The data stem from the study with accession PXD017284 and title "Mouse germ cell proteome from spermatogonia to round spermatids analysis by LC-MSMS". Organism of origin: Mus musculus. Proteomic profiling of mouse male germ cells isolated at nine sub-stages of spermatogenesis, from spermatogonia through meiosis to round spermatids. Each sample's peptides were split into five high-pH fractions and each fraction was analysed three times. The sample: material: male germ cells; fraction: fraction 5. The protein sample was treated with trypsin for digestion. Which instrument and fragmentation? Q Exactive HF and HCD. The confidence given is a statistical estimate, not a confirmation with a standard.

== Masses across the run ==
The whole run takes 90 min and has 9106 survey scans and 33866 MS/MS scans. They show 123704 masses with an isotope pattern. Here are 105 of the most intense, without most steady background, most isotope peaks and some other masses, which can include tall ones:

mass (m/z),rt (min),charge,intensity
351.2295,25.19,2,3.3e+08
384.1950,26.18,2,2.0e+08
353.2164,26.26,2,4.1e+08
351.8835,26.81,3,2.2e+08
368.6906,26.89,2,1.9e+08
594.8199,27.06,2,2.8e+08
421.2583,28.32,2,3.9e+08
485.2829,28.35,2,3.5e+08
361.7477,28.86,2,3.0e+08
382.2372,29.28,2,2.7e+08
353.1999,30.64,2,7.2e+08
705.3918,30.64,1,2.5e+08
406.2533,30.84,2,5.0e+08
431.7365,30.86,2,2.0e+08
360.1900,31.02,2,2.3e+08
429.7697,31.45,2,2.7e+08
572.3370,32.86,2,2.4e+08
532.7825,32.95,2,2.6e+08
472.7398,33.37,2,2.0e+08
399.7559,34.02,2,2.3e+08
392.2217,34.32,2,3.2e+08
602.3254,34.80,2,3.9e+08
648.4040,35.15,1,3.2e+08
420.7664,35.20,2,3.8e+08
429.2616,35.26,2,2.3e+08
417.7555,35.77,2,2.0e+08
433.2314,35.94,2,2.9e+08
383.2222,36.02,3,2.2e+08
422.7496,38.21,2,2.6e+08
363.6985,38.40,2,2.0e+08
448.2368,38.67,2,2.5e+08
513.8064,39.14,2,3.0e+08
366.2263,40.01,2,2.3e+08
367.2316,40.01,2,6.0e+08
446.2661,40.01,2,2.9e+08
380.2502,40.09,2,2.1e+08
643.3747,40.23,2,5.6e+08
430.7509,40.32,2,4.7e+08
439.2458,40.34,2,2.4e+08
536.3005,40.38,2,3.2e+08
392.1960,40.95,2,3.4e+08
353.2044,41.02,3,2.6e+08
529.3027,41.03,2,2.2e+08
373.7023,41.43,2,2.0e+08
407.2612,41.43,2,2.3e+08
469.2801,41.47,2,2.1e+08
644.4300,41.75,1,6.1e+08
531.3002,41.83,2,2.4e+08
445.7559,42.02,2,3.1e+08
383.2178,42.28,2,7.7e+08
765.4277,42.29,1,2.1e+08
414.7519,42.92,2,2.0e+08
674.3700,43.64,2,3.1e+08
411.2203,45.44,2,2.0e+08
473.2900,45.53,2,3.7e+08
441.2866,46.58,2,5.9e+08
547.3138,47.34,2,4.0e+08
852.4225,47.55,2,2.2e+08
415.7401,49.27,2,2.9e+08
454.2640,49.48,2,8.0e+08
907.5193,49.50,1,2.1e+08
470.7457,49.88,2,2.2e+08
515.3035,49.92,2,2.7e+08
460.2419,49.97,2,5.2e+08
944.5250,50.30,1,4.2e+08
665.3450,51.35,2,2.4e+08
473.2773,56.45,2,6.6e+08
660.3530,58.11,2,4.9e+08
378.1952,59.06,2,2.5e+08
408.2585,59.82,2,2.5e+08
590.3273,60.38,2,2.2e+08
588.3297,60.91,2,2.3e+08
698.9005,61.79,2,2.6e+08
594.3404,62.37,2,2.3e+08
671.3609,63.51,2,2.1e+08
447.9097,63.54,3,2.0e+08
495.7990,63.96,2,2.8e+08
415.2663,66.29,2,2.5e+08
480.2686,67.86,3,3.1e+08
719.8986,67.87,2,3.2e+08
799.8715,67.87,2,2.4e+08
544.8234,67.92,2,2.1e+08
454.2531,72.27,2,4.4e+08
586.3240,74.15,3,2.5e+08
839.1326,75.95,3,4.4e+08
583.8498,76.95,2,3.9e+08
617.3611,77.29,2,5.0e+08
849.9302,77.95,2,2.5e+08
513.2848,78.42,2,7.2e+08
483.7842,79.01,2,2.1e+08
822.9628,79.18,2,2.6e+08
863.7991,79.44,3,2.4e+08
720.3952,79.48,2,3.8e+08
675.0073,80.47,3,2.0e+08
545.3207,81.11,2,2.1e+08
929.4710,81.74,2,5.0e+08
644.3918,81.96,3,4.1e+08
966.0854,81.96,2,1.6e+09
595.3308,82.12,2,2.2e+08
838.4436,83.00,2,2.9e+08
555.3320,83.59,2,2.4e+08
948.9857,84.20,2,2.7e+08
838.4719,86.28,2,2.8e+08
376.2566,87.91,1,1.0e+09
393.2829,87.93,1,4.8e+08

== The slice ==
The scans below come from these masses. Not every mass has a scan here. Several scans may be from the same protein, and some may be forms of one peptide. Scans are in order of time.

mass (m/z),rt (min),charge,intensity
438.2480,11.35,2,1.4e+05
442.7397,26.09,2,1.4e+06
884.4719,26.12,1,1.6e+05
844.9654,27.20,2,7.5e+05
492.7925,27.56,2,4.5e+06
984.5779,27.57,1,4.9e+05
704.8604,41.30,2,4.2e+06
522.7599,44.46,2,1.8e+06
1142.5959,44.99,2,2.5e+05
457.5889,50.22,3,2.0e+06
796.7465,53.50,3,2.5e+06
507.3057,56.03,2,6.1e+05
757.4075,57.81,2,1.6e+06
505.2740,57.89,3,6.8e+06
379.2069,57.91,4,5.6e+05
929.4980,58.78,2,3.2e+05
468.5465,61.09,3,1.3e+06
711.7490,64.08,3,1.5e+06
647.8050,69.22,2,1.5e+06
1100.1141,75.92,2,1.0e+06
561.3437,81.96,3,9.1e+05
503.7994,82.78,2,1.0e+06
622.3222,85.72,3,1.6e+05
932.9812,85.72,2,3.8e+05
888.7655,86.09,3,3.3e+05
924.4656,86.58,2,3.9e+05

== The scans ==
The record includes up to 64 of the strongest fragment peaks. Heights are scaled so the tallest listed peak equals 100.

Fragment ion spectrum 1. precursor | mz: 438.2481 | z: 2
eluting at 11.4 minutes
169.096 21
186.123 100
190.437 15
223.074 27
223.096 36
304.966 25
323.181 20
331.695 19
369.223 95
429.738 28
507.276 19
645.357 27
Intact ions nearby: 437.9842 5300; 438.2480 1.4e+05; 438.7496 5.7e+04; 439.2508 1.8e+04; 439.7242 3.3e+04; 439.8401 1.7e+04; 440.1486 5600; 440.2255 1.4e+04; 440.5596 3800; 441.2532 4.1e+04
Best match: NVHRPPR (tentative, 55%); or another sequence or form (tentative, 45%)
From: ADP-ribosylation factor-related protein 1 (Arfrp1, Q8BXL7), if the peptide is right
Labelled peaks: {"186.12": "a2", "323.18": "a3", "331.70": "y5^2", "369.22": "y3", "429.74": "precursor-NH3^2", "507.28": "b4", "645.36": "y5-NH3"}

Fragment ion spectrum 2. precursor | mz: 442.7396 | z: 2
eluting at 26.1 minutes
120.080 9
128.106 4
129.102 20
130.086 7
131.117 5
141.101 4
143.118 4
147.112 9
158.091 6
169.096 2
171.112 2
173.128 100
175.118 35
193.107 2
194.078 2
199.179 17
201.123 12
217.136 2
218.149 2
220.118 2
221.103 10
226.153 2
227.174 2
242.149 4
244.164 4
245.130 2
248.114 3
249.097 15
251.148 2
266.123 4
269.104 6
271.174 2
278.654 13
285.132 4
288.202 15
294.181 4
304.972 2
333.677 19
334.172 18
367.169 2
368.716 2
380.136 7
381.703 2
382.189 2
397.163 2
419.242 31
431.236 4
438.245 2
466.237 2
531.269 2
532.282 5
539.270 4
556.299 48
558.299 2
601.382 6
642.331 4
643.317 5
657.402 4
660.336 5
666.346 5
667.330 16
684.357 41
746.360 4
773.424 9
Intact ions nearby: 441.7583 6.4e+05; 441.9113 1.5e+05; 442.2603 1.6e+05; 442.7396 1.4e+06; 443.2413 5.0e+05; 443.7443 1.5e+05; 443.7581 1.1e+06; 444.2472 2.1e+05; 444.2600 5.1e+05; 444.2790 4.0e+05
Best match: SLQHMLR (firm, 99%)
From: RIKEN cDNA 5031439G07 gene (5031439G07Rik, B1APX2)
Labelled peaks: {"158.09": "y1-NH3", "173.13": "a2", "175.12": "y1", "201.12": "b2", "217.14": "int ML-CO", "242.15": "int LQ", "245.13": "int ML", "266.12": "int QH", "269.10": "int HM", "271.17": "y2-NH3", "278.65": "y4^2", "288.20": "y2", "334.17": "y5-NH3^2", "382.19": "int HML", "397.16": "int QHM", "419.24": "y3", "438.25": "a4", "466.24": "b4", "539.27": "y4-NH3", "556.30": "y4", "667.33": "y5-NH3", "684.36": "y5"}

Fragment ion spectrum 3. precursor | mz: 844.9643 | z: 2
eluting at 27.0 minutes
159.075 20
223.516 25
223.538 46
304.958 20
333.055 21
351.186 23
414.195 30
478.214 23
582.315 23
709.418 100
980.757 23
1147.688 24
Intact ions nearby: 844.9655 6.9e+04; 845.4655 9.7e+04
Best match: SPTGAQPAAAKPPPLSAK (tentative, 60%); or another sequence or form (tentative, 40%)
From: Interferon regulatory factor 2-binding protein 2 (Irf2bp2, E9Q1P8), if the peptide is right
Labelled peaks: {"159.08": "int TG", "414.20": "b5", "709.42": "y7", "1147.69": "y12"}

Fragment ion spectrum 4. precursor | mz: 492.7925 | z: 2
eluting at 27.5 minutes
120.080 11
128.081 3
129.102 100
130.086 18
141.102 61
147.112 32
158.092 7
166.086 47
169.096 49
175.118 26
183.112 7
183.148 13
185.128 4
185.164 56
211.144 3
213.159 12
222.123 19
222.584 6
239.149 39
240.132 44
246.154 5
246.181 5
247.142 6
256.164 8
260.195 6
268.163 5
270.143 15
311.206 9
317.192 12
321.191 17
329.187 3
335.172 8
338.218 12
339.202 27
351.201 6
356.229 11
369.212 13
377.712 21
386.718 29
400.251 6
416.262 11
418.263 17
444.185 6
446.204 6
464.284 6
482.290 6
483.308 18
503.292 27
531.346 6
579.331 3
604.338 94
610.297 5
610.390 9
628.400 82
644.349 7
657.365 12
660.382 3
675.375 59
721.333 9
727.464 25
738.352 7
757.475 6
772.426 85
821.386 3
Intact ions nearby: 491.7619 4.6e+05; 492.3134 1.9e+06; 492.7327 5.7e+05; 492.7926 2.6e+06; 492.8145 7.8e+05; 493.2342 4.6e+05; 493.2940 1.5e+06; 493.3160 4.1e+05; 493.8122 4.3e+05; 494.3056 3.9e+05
Best match: LVPATSVAAR (firm, 99%)
From: Family with sequence similarity 98, member C (Fam98c, E9PYD1)
Labelled peaks: {"158.09": "y1-NH3", "175.12": "y1", "185.16": "a2", "213.16": "b2", "246.15": "y2", "268.16": "int VPA", "270.14": "int PAT", "317.19": "y3", "329.19": "y7-H2O^2", "369.21": "int VPAT", "377.71": "y8-H2O^2", "386.72": "y8^2", "416.26": "y4", "464.28": "b5-H2O", "482.29": "b5", "503.29": "y5", "604.34": "y6", "657.37": "y7-H2O", "675.38": "y7", "772.43": "y8"}

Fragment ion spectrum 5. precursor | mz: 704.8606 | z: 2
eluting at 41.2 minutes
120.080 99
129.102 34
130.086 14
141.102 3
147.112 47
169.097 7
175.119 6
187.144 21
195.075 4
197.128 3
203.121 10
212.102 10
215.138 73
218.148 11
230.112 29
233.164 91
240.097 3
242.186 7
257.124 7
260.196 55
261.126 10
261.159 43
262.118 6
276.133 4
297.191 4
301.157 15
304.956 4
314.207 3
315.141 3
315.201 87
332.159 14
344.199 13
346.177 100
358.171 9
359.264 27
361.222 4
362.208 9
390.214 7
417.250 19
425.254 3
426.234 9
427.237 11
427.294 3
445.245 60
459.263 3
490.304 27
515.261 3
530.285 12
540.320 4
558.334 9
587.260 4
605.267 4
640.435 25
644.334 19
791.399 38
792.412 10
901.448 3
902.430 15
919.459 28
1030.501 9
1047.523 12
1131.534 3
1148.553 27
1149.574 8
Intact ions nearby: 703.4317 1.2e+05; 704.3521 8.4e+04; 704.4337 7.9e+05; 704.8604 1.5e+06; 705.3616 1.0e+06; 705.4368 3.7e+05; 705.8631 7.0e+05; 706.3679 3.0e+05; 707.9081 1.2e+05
Best match: FLTQQFNSQPAK (firm, 99%)
From: RPA-related protein RADX (Radx, Q8C779)
Labelled peaks: {"120.08": "imm. F", "129.10": "y1-H2O", "130.09": "y1-NH3", "141.10": "int PA-CO", "147.11": "y1", "169.10": "int PA", "187.14": "int LT-CO", "197.13": "int LT-H2O", "212.10": "int TQ-H2O", "215.14": "int LT", "218.15": "y2", "230.11": "int TQ", "233.16": "a2", "257.12": "int QQ", "261.16": "b2", "262.12": "int FN", "276.13": "int QF", "297.19": "y3-H2O", "315.20": "y3", "344.20": "b3-H2O", "358.17": "int TQQ", "362.21": "b3", "426.23": "y4-NH3", "515.26": "y9-H2O^2", "530.29": "y5", "644.33": "y6", "791.40": "y7", "901.45": "y8-H2O", "902.43": "y8-NH3", "919.46": "y8", "1030.50": "y9-NH3", "1047.52": "y9", "1131.53": "y10-NH3", "1148.55": "y10"}

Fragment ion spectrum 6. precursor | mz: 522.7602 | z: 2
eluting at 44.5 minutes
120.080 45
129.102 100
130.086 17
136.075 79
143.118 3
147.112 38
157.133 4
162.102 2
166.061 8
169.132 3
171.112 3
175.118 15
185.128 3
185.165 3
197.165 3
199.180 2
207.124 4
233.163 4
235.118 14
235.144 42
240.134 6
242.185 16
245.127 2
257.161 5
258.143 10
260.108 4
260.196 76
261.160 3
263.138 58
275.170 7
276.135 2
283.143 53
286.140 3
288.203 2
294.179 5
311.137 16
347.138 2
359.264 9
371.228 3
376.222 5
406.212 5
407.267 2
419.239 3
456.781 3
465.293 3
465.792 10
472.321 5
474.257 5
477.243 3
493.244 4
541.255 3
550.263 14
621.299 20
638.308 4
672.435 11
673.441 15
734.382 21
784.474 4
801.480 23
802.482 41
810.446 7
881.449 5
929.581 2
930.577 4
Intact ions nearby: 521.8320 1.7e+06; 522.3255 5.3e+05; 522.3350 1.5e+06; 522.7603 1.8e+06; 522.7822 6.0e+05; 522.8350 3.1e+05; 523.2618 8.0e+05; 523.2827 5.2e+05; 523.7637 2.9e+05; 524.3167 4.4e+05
Best match: YFLAGSMQK (firm, 99%)
From: Spermatogenesis- and oogenesis-specific basic helix-loop-helix-containing protein 2 (Sohlh2, Q9D489)
Labelled peaks: {"120.08": "imm. F", "129.10": "y1-H2O", "130.09": "y1-NH3", "136.08": "imm. Y", "147.11": "y1", "257.16": "y2-H2O", "258.14": "y2-NH3", "275.17": "y2", "283.14": "a2", "311.14": "b2", "347.14": "int SMQ", "406.21": "y3", "477.24": "b4-H2O", "493.24": "y4", "550.26": "y5", "621.30": "y6", "734.38": "y7", "881.45": "y8"}

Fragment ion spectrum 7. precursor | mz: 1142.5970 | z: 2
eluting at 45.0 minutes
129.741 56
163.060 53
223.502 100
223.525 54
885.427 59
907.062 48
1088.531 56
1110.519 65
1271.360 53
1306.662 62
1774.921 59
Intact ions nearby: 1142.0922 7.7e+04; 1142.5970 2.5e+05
Best match: ILQGPSANPVPVPQPHSSAQMK at M+1 (tentative, 60%); or another sequence or form (tentative, 40%)
From: RPA-related protein RADX (Radx, Q8C779), if the peptide is right
Labelled peaks: {"885.43": "y8", "1110.52": "y10", "1306.66": "y12", "1774.92": "y17"}

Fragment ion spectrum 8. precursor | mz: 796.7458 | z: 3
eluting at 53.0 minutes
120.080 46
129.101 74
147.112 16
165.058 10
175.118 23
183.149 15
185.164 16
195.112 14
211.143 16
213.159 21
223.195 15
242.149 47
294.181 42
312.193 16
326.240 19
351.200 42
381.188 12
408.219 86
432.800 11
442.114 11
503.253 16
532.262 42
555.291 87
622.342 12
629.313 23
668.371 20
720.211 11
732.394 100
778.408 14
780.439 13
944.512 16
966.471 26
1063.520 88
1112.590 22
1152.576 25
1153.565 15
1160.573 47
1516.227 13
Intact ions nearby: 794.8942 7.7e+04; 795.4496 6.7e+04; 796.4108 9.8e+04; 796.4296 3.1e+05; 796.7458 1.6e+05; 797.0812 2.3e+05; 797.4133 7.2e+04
Best match: IPITPTSSFVSPPPPTASPHSNR at M+1 (good, 85%); or another sequence or form (speculative, 15%)
From: Interferon regulatory factor 2-binding protein 2 (Irf2bp2, E9Q1P8)
Labelled peaks: {"120.08": "imm. F", "175.12": "y1", "183.15": "a2", "211.14": "b2", "294.18": "int PIT-H2O", "312.19": "int PIT", "532.26": "y10^2", "629.31": "y12^2", "944.51": "b9", "966.47": "y9", "1063.52": "y10", "1112.59": "b11-H2O", "1160.57": "y11"}

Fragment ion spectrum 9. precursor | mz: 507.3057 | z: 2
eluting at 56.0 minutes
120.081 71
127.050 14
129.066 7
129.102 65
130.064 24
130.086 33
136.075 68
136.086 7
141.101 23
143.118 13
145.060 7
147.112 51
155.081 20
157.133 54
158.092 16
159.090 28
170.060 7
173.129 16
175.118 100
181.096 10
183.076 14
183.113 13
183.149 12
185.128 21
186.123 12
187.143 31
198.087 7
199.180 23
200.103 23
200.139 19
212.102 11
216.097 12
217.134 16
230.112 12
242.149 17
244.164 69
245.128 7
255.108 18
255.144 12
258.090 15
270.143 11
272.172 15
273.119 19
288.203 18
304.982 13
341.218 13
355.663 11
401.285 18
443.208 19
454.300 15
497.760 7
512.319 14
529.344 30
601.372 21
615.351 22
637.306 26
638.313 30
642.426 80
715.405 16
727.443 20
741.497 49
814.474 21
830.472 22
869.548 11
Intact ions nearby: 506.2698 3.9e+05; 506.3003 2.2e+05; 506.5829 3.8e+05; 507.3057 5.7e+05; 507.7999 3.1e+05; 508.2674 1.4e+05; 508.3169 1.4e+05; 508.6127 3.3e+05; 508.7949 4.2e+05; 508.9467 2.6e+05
Best match: GSQVLQILR (firm, 99%)
From: Pecanex-like protein 3 (Pcnx3, Q8VI59)
Labelled peaks: {"127.05": "b2-H2O", "145.06": "b2", "158.09": "y1-NH3", "175.12": "y1", "255.11": "b3-H2O", "273.12": "b3", "288.20": "y2", "341.22": "int QVL", "401.29": "y3", "454.30": "int VLQI", "512.32": "y4-NH3", "529.34": "y4", "642.43": "y5", "741.50": "y6", "869.55": "y7"}

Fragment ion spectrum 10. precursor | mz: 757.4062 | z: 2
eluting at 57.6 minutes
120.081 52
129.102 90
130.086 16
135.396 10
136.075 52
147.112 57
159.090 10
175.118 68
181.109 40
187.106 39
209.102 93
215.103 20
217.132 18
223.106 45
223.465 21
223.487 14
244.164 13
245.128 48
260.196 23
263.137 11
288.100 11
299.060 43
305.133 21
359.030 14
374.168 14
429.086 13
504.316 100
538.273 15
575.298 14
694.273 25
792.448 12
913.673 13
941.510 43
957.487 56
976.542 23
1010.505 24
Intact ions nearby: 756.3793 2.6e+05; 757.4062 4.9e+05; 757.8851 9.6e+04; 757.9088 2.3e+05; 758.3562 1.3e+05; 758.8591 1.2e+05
Best match: HANSKPFEVPFLK (good, 90%)
From: ADP-sugar pyrophosphatase (Nudt5, Q9JKX6)
Labelled peaks: {"120.08": "imm. F", "129.10": "y1-H2O", "130.09": "y1-NH3", "147.11": "y1", "181.11": "a2", "209.10": "b2", "260.20": "y2", "305.13": "b3-H2O", "374.17": "int PFE", "504.32": "y4", "538.27": "b5", "976.54": "y8", "1010.51": "b9"}

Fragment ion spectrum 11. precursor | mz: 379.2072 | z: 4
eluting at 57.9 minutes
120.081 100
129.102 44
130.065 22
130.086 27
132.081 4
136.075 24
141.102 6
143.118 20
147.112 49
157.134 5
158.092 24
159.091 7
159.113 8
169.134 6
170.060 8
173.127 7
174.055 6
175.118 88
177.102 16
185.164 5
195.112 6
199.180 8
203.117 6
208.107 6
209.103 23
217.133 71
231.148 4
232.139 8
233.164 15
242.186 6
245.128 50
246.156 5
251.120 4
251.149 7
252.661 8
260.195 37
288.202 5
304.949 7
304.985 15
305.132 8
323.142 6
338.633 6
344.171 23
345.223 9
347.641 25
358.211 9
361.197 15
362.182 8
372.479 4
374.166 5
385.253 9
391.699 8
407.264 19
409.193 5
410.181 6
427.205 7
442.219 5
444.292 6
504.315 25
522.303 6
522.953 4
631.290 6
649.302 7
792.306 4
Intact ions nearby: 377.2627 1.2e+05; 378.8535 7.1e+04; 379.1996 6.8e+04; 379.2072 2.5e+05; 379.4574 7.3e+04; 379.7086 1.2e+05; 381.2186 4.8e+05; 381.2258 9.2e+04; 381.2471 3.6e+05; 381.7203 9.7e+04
Same neutral mass as scan 10, in a different charge state and at about the same time. Shared peaks include scan 10's b2, y1, y2 and y4.
Best match: HANSKPFEVPFLK (firm, 99%)
From: ADP-sugar pyrophosphatase (Nudt5, Q9JKX6)
Labelled peaks: {"120.08": "imm. F", "129.10": "y1-H2O", "130.09": "y1-NH3", "147.11": "y1", "209.10": "b2", "242.19": "y2-H2O", "252.66": "y4^2", "260.20": "y2", "305.13": "b3-H2O", "323.14": "b3", "358.21": "int PFL", "374.17": "int PFE", "391.70": "b7^2", "407.26": "y3", "410.18": "b4", "504.32": "y4"}

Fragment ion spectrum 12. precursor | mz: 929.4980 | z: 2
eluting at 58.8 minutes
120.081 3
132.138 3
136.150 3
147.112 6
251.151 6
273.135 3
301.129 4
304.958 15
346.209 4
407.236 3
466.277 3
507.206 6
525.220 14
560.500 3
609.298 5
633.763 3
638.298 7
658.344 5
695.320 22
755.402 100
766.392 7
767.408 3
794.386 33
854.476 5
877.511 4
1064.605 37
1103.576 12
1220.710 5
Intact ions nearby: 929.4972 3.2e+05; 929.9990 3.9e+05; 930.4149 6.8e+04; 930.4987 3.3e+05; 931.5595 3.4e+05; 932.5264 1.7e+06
Best match: NWSHLGVPIVPPSQQAK (firm, 99%)
From: Syntaxin-binding protein 3 (Stxbp3, Q60770)
Labelled peaks: {"147.11": "y1", "251.15": "int HL", "273.14": "a2", "301.13": "b2", "346.21": "y3", "407.24": "int HLGV", "507.21": "b4-H2O", "525.22": "b4", "609.30": "int PPSQQA", "638.30": "b5", "658.34": "y6", "695.32": "b6", "755.40": "y7", "766.39": "a7", "794.39": "b7", "854.48": "y8", "1064.61": "y10", "1220.71": "y12"}

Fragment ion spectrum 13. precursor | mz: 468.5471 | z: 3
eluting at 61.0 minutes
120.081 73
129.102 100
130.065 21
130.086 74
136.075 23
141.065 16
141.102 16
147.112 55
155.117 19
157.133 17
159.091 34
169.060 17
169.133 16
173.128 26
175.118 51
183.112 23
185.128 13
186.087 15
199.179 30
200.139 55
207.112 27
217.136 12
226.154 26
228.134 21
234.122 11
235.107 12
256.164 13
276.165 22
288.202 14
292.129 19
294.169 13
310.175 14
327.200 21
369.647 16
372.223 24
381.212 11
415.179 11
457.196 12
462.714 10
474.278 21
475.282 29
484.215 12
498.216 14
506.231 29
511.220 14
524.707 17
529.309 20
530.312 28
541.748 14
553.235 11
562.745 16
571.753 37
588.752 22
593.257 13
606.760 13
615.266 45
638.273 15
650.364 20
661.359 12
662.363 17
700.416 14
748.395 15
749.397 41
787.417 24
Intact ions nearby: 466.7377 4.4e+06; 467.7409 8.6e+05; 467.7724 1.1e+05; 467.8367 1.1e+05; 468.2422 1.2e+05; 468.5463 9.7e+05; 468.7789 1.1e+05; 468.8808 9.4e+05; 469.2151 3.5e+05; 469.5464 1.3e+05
Best match: not identified

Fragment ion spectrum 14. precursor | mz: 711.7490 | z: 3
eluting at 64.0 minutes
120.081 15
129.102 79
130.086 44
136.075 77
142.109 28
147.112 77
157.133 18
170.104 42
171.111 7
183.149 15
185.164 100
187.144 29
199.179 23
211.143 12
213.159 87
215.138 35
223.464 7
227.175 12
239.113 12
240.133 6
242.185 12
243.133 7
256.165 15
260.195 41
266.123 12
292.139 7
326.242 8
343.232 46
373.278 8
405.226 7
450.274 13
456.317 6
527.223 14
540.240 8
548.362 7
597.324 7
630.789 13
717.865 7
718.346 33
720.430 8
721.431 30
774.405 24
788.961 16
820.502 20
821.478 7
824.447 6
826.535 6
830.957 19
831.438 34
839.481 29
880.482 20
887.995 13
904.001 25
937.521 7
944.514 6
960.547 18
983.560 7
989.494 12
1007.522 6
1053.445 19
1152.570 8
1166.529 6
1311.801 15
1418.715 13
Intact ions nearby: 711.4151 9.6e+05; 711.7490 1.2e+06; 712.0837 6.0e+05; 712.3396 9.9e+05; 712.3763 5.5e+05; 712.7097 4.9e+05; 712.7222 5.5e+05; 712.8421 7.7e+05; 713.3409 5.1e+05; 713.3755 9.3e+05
Best match: unidentified

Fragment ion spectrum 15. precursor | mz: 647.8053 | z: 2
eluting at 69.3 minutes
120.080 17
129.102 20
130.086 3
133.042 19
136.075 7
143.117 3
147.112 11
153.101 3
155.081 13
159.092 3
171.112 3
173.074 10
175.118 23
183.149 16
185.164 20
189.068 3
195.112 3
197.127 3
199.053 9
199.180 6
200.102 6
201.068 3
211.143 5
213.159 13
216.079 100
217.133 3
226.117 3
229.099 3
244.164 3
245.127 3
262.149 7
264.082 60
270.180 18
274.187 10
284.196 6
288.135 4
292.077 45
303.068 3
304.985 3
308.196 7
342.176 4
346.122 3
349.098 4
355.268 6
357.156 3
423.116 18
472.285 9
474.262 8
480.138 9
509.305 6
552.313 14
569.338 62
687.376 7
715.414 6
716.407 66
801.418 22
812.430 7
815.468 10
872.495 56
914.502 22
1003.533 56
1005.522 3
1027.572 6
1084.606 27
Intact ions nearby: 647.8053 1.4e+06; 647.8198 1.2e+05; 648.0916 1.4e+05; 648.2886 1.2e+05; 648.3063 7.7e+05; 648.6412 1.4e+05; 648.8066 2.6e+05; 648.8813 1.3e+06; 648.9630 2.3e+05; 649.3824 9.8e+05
Best match: C(+57.02)MMGVFPPISR (firm, 99%)
From: Nuclear pore complex protein Nup155 (Nup155, Q99P88)
Labelled peaks: {"120.08": "imm. F", "133.04": "a1", "175.12": "y1", "183.15": "int PI-CO", "189.07": "int MG", "195.11": "int PP", "211.14": "int PI", "217.13": "int FP-CO", "245.13": "int FP", "262.15": "y2", "264.08": "a2", "288.14": "int MGV", "292.08": "b2", "308.20": "int PPI", "423.12": "b3", "472.29": "y4", "480.14": "b4", "552.31": "y5-NH3", "569.34": "y5", "716.41": "y6", "815.47": "y7", "872.50": "y8", "1003.53": "y9"}

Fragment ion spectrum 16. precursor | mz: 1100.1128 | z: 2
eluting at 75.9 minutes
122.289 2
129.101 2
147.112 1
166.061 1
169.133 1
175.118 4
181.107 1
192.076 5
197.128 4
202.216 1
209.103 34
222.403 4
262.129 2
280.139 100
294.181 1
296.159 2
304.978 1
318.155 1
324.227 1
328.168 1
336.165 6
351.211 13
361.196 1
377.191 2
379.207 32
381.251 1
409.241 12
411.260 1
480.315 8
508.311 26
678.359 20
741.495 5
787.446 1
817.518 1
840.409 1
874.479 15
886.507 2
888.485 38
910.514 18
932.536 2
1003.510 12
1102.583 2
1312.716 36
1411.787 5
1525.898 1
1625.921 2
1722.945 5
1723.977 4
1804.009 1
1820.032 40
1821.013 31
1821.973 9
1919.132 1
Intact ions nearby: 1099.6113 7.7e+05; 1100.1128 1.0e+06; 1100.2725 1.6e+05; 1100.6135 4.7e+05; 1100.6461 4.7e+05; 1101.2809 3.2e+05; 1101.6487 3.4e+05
Best match: AHAVPPTLVPLVN(+0.98)GSAALGLSGR at M+1 (fair, 70%); or another sequence or form (speculative, 30%)
From: Interferon regulatory factor 2-binding protein 2 (Irf2bp2, E9Q1P8), if the peptide is right
Labelled peaks: {"169.13": "int VP-CO", "175.12": "y1", "181.11": "a2", "197.13": "int VP", "209.10": "b2", "262.13": "b3-H2O", "280.14": "b3", "294.18": "int VPP", "296.16": "int PPT", "351.21": "a4", "361.20": "b4-H2O", "379.21": "b4", "409.24": "int PPTL", "411.26": "int PTLV", "508.31": "int PPTLV", "787.45": "b8", "886.51": "b9", "888.49": "y10", "910.51": "y19^2", "1003.51": "y11", "1102.58": "y12", "1312.72": "y14", "1411.79": "y15", "1625.92": "y17", "1820.03": "y19"}

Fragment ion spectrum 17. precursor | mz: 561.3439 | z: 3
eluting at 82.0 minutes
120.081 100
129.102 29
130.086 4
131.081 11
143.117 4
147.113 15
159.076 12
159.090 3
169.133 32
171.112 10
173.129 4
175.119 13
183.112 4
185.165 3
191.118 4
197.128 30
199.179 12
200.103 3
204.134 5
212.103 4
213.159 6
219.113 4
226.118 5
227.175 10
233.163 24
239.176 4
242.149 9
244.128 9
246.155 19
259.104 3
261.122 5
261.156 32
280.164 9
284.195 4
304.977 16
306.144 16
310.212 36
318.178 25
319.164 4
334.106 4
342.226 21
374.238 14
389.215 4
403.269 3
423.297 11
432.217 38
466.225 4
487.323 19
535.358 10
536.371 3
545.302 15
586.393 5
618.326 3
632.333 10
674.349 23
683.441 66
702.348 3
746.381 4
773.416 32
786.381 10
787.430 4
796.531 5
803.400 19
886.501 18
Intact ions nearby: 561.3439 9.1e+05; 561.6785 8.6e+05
Best match: VKDSMLVLLPVLLNK (firm, 99%)
From: Syntaxin-binding protein 3 (Stxbp3, Q60770)
Labelled peaks: {"129.10": "y1-H2O", "130.09": "y1-NH3", "131.08": "y2^2", "147.11": "y1", "244.13": "y2-NH3", "261.16": "y2", "310.21": "int LPV", "334.11": "int DSM", "342.23": "y6^2", "374.24": "y3", "423.30": "int VLLP", "487.32": "y4", "586.39": "y5", "674.35": "b6", "683.44": "y6", "773.42": "b7", "796.53": "y7", "886.50": "b8"}

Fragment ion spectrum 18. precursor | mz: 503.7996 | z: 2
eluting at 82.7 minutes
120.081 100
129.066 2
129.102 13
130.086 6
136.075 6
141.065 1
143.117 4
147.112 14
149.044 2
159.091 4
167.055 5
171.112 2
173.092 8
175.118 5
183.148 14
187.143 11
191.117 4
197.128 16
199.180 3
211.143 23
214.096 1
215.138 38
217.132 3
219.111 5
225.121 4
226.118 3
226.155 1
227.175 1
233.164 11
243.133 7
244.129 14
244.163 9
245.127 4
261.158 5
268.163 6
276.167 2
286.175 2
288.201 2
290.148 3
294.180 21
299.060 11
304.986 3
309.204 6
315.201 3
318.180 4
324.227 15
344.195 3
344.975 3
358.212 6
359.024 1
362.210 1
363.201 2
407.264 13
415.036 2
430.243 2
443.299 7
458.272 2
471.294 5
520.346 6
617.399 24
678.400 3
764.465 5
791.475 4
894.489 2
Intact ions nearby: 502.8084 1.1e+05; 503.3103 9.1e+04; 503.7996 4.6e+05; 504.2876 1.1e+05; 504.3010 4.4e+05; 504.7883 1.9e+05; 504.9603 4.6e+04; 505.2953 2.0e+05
Best match: ELFPLLFK (firm, 99%)
From: Leucine-rich repeat-containing protein 14 (Lrrc14, Q8VC16)
Labelled peaks: {"120.08": "imm. F", "129.10": "y1-H2O", "130.09": "y1-NH3", "147.11": "y1", "183.15": "int PL-CO", "199.18": "int LL-CO", "211.14": "int PL", "215.14": "a2", "217.13": "int FP-CO", "225.12": "b2-H2O", "227.18": "int LL", "233.16": "int LF-CO", "243.13": "b2", "245.13": "int FP", "261.16": "int LF", "276.17": "y2-H2O", "294.18": "y2", "309.20": "y5^2", "324.23": "int PLL", "358.21": "int LFP", "362.21": "a3", "407.26": "y3", "471.29": "int LFPL", "520.35": "y4", "617.40": "y5", "764.47": "y6"}

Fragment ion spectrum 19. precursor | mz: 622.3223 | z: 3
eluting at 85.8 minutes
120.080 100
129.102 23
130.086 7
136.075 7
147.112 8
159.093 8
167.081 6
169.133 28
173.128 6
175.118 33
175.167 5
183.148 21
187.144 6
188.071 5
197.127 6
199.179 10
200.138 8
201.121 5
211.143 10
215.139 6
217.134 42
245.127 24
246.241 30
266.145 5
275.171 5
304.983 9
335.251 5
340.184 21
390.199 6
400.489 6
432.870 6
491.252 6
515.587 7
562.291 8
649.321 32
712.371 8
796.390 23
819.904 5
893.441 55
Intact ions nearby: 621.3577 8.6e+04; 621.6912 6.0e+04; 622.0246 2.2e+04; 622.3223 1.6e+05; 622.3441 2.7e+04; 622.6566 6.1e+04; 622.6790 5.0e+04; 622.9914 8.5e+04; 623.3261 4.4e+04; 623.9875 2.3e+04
Best match: QMPIELFLPFSATSQR (good, 90%)
From: Spermatogenesis- and oogenesis-specific basic helix-loop-helix-containing protein 2 (Sohlh2, Q9D489)
Labelled peaks: {"120.08": "imm. F", "175.12": "y1", "183.15": "int PI-CO", "211.14": "int PI", "217.13": "int PF-CO", "245.13": "int PF", "340.18": "int PIE", "390.20": "int ELF", "491.25": "y4", "562.29": "y5", "649.32": "y6", "712.37": "b6", "796.39": "y7", "893.44": "y8"}

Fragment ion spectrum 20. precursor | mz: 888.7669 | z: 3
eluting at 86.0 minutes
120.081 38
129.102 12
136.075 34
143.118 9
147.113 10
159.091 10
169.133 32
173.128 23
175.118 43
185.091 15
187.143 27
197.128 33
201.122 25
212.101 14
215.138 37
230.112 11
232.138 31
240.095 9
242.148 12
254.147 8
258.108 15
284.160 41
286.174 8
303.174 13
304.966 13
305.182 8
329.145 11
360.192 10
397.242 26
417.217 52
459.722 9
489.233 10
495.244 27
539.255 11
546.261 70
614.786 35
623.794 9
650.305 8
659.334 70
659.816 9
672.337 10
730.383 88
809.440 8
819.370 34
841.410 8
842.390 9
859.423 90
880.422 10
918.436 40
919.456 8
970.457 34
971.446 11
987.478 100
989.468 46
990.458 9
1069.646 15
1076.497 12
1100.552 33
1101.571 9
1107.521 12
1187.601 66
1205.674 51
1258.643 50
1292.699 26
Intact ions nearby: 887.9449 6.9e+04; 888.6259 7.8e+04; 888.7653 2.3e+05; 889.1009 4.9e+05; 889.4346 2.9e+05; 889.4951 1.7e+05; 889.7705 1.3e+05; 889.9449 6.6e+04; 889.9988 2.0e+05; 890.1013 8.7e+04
Best match: PSVLGSMM(+15.99)VASTSAAASLQEALENAGR (fair, 65%); or PSVLGSM(+15.99)MVASTSAAASLQEALENAGR (speculative, 35%)
From: Nuclear pore complex protein Nup155 (Nup155, Q99P88)
Labelled peaks for the leading candidate: {"173.13": "int SL-CO", "175.12": "y1", "185.09": "b2", "201.12": "int SL", "212.10": "int SAA-H2O", "230.11": "int SAA", "232.14": "y2", "240.10": "int QE-H2O", "242.15": "int LQ", "258.11": "int QE", "284.16": "b3", "303.17": "y3", "329.15": "int QEA", "397.24": "b4", "417.22": "y4", "546.26": "y5", "659.33": "y6", "672.34": "b7", "730.38": "y7", "819.37": "b8", "841.41": "y8-H2O", "842.39": "y8-NH3", "859.42": "y8", "918.44": "b9", "970.46": "y9-NH3", "987.48": "y9", "989.47": "b10", "1076.50": "b11", "1100.55": "y10", "1187.60": "y11", "1258.64": "y12"}

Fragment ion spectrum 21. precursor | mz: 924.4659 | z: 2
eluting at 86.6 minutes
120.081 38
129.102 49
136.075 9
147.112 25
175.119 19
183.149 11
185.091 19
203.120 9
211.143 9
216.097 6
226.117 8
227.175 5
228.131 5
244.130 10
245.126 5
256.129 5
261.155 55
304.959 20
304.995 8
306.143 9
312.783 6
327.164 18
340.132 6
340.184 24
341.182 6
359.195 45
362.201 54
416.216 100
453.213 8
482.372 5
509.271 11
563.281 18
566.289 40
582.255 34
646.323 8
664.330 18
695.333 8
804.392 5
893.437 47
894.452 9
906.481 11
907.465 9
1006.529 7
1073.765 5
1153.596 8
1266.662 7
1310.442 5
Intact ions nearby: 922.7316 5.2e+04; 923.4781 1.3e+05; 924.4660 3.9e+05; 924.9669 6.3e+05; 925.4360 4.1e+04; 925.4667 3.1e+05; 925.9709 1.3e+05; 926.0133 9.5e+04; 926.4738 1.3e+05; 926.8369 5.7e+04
Against scan 19, this peptide measures about 17.03 Da lighter. Recurring here: scan 19's y1 and y8. Shifted by that mass: that scan's b6 to 695.33.
Best match: (-17.03)-QMPIELFLPFSATSQR (good, 90%)
From: Spermatogenesis- and oogenesis-specific basic helix-loop-helix-containing protein 2 (Sohlh2, Q9D489)
Labelled peaks: {"120.08": "imm. F", "175.12": "y1", "306.14": "int FSA", "340.13": "b3", "340.18": "int PIE", "453.21": "b4", "582.26": "b5", "695.33": "b6", "893.44": "y8", "1006.53": "y9", "1153.60": "y10", "1266.66": "y11"}

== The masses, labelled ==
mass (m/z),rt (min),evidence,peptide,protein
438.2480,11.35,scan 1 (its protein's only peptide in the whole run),NVHRPPR (uncertain),"Arfrp1, if the peptide is right (rests on one peptide)"
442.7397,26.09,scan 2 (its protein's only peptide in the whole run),SLQHMLR,RIKEN cDNA 5031439G07 gene (B1APX2) (rests on one peptide)
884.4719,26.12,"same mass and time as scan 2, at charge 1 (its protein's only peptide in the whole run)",SLQHMLR,RIKEN cDNA 5031439G07 gene (B1APX2) (rests on one peptide)
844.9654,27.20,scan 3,SPTGAQPAAAKPPPLSAK (uncertain),"Irf2bp2, if the peptide is right"
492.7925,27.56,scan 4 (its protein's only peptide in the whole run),LVPATSVAAR,Fam98c (rests on one peptide)
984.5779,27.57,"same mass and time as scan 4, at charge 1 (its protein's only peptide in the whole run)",LVPATSVAAR,Fam98c (rests on one peptide)
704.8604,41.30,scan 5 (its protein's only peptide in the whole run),FLTQQFNSQPAK,Radx (rests on one peptide)
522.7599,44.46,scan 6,YFLAGSMQK,Sohlh2
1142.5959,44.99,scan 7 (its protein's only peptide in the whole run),ILQGPSANPVPVPQPHSSAQMK at M+1 (uncertain),"Radx, if the peptide is right (rests on one peptide)"
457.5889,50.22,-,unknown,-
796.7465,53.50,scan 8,IPITPTSSFVSPPPPTASPHSNR at M+1,Irf2bp2
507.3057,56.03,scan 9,GSQVLQILR,Pcnx3
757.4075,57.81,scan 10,HANSKPFEVPFLK,Nudt5
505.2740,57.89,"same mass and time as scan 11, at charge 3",HANSKPFEVPFLK,Nudt5
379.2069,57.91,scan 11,HANSKPFEVPFLK,Nudt5
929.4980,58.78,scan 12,NWSHLGVPIVPPSQQAK,Stxbp3
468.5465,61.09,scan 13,unknown,-
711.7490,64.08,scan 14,unknown,-
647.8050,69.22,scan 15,C(+57.02)MMGVFPPISR,Nup155
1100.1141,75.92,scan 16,AHAVPPTLVPLVN(+0.98)GSAALGLSGR at M+1 (uncertain),"Irf2bp2, if the peptide is right"
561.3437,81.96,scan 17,VKDSMLVLLPVLLNK,Stxbp3
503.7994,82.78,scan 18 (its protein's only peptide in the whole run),ELFPLLFK,Lrrc14 (rests on one peptide)
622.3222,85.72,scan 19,QMPIELFLPFSATSQR,Sohlh2
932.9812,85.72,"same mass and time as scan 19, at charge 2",QMPIELFLPFSATSQR,Sohlh2
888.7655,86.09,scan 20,PSVLGSMM(+15.99)VASTSAAASLQEALENAGR (site uncertain),Nup155
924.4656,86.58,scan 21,(-17.03)-QMPIELFLPFSATSQR,Sohlh2

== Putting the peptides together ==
- Scans 6, 19 and 21: 2 peptides of Spermatogenesis- and oogenesis-specific basic helix-loop-helix-containing protein 2 (Sohlh2, Q9D489). These scans cover residues 30-38 and 277-292 of its 467 residues.
- Scans 12 and 17: 2 peptides of Syntaxin-binding protein 3 (Stxbp3, Q60770). These scans cover residues 383-397 and 441-457 of its 592 residues.
- Scans 15 and 20: 2 peptides of Nuclear pore complex protein Nup155 (Nup155, Q99P88). These scans cover residues 2-28 and 104-114 of its 1391 residues.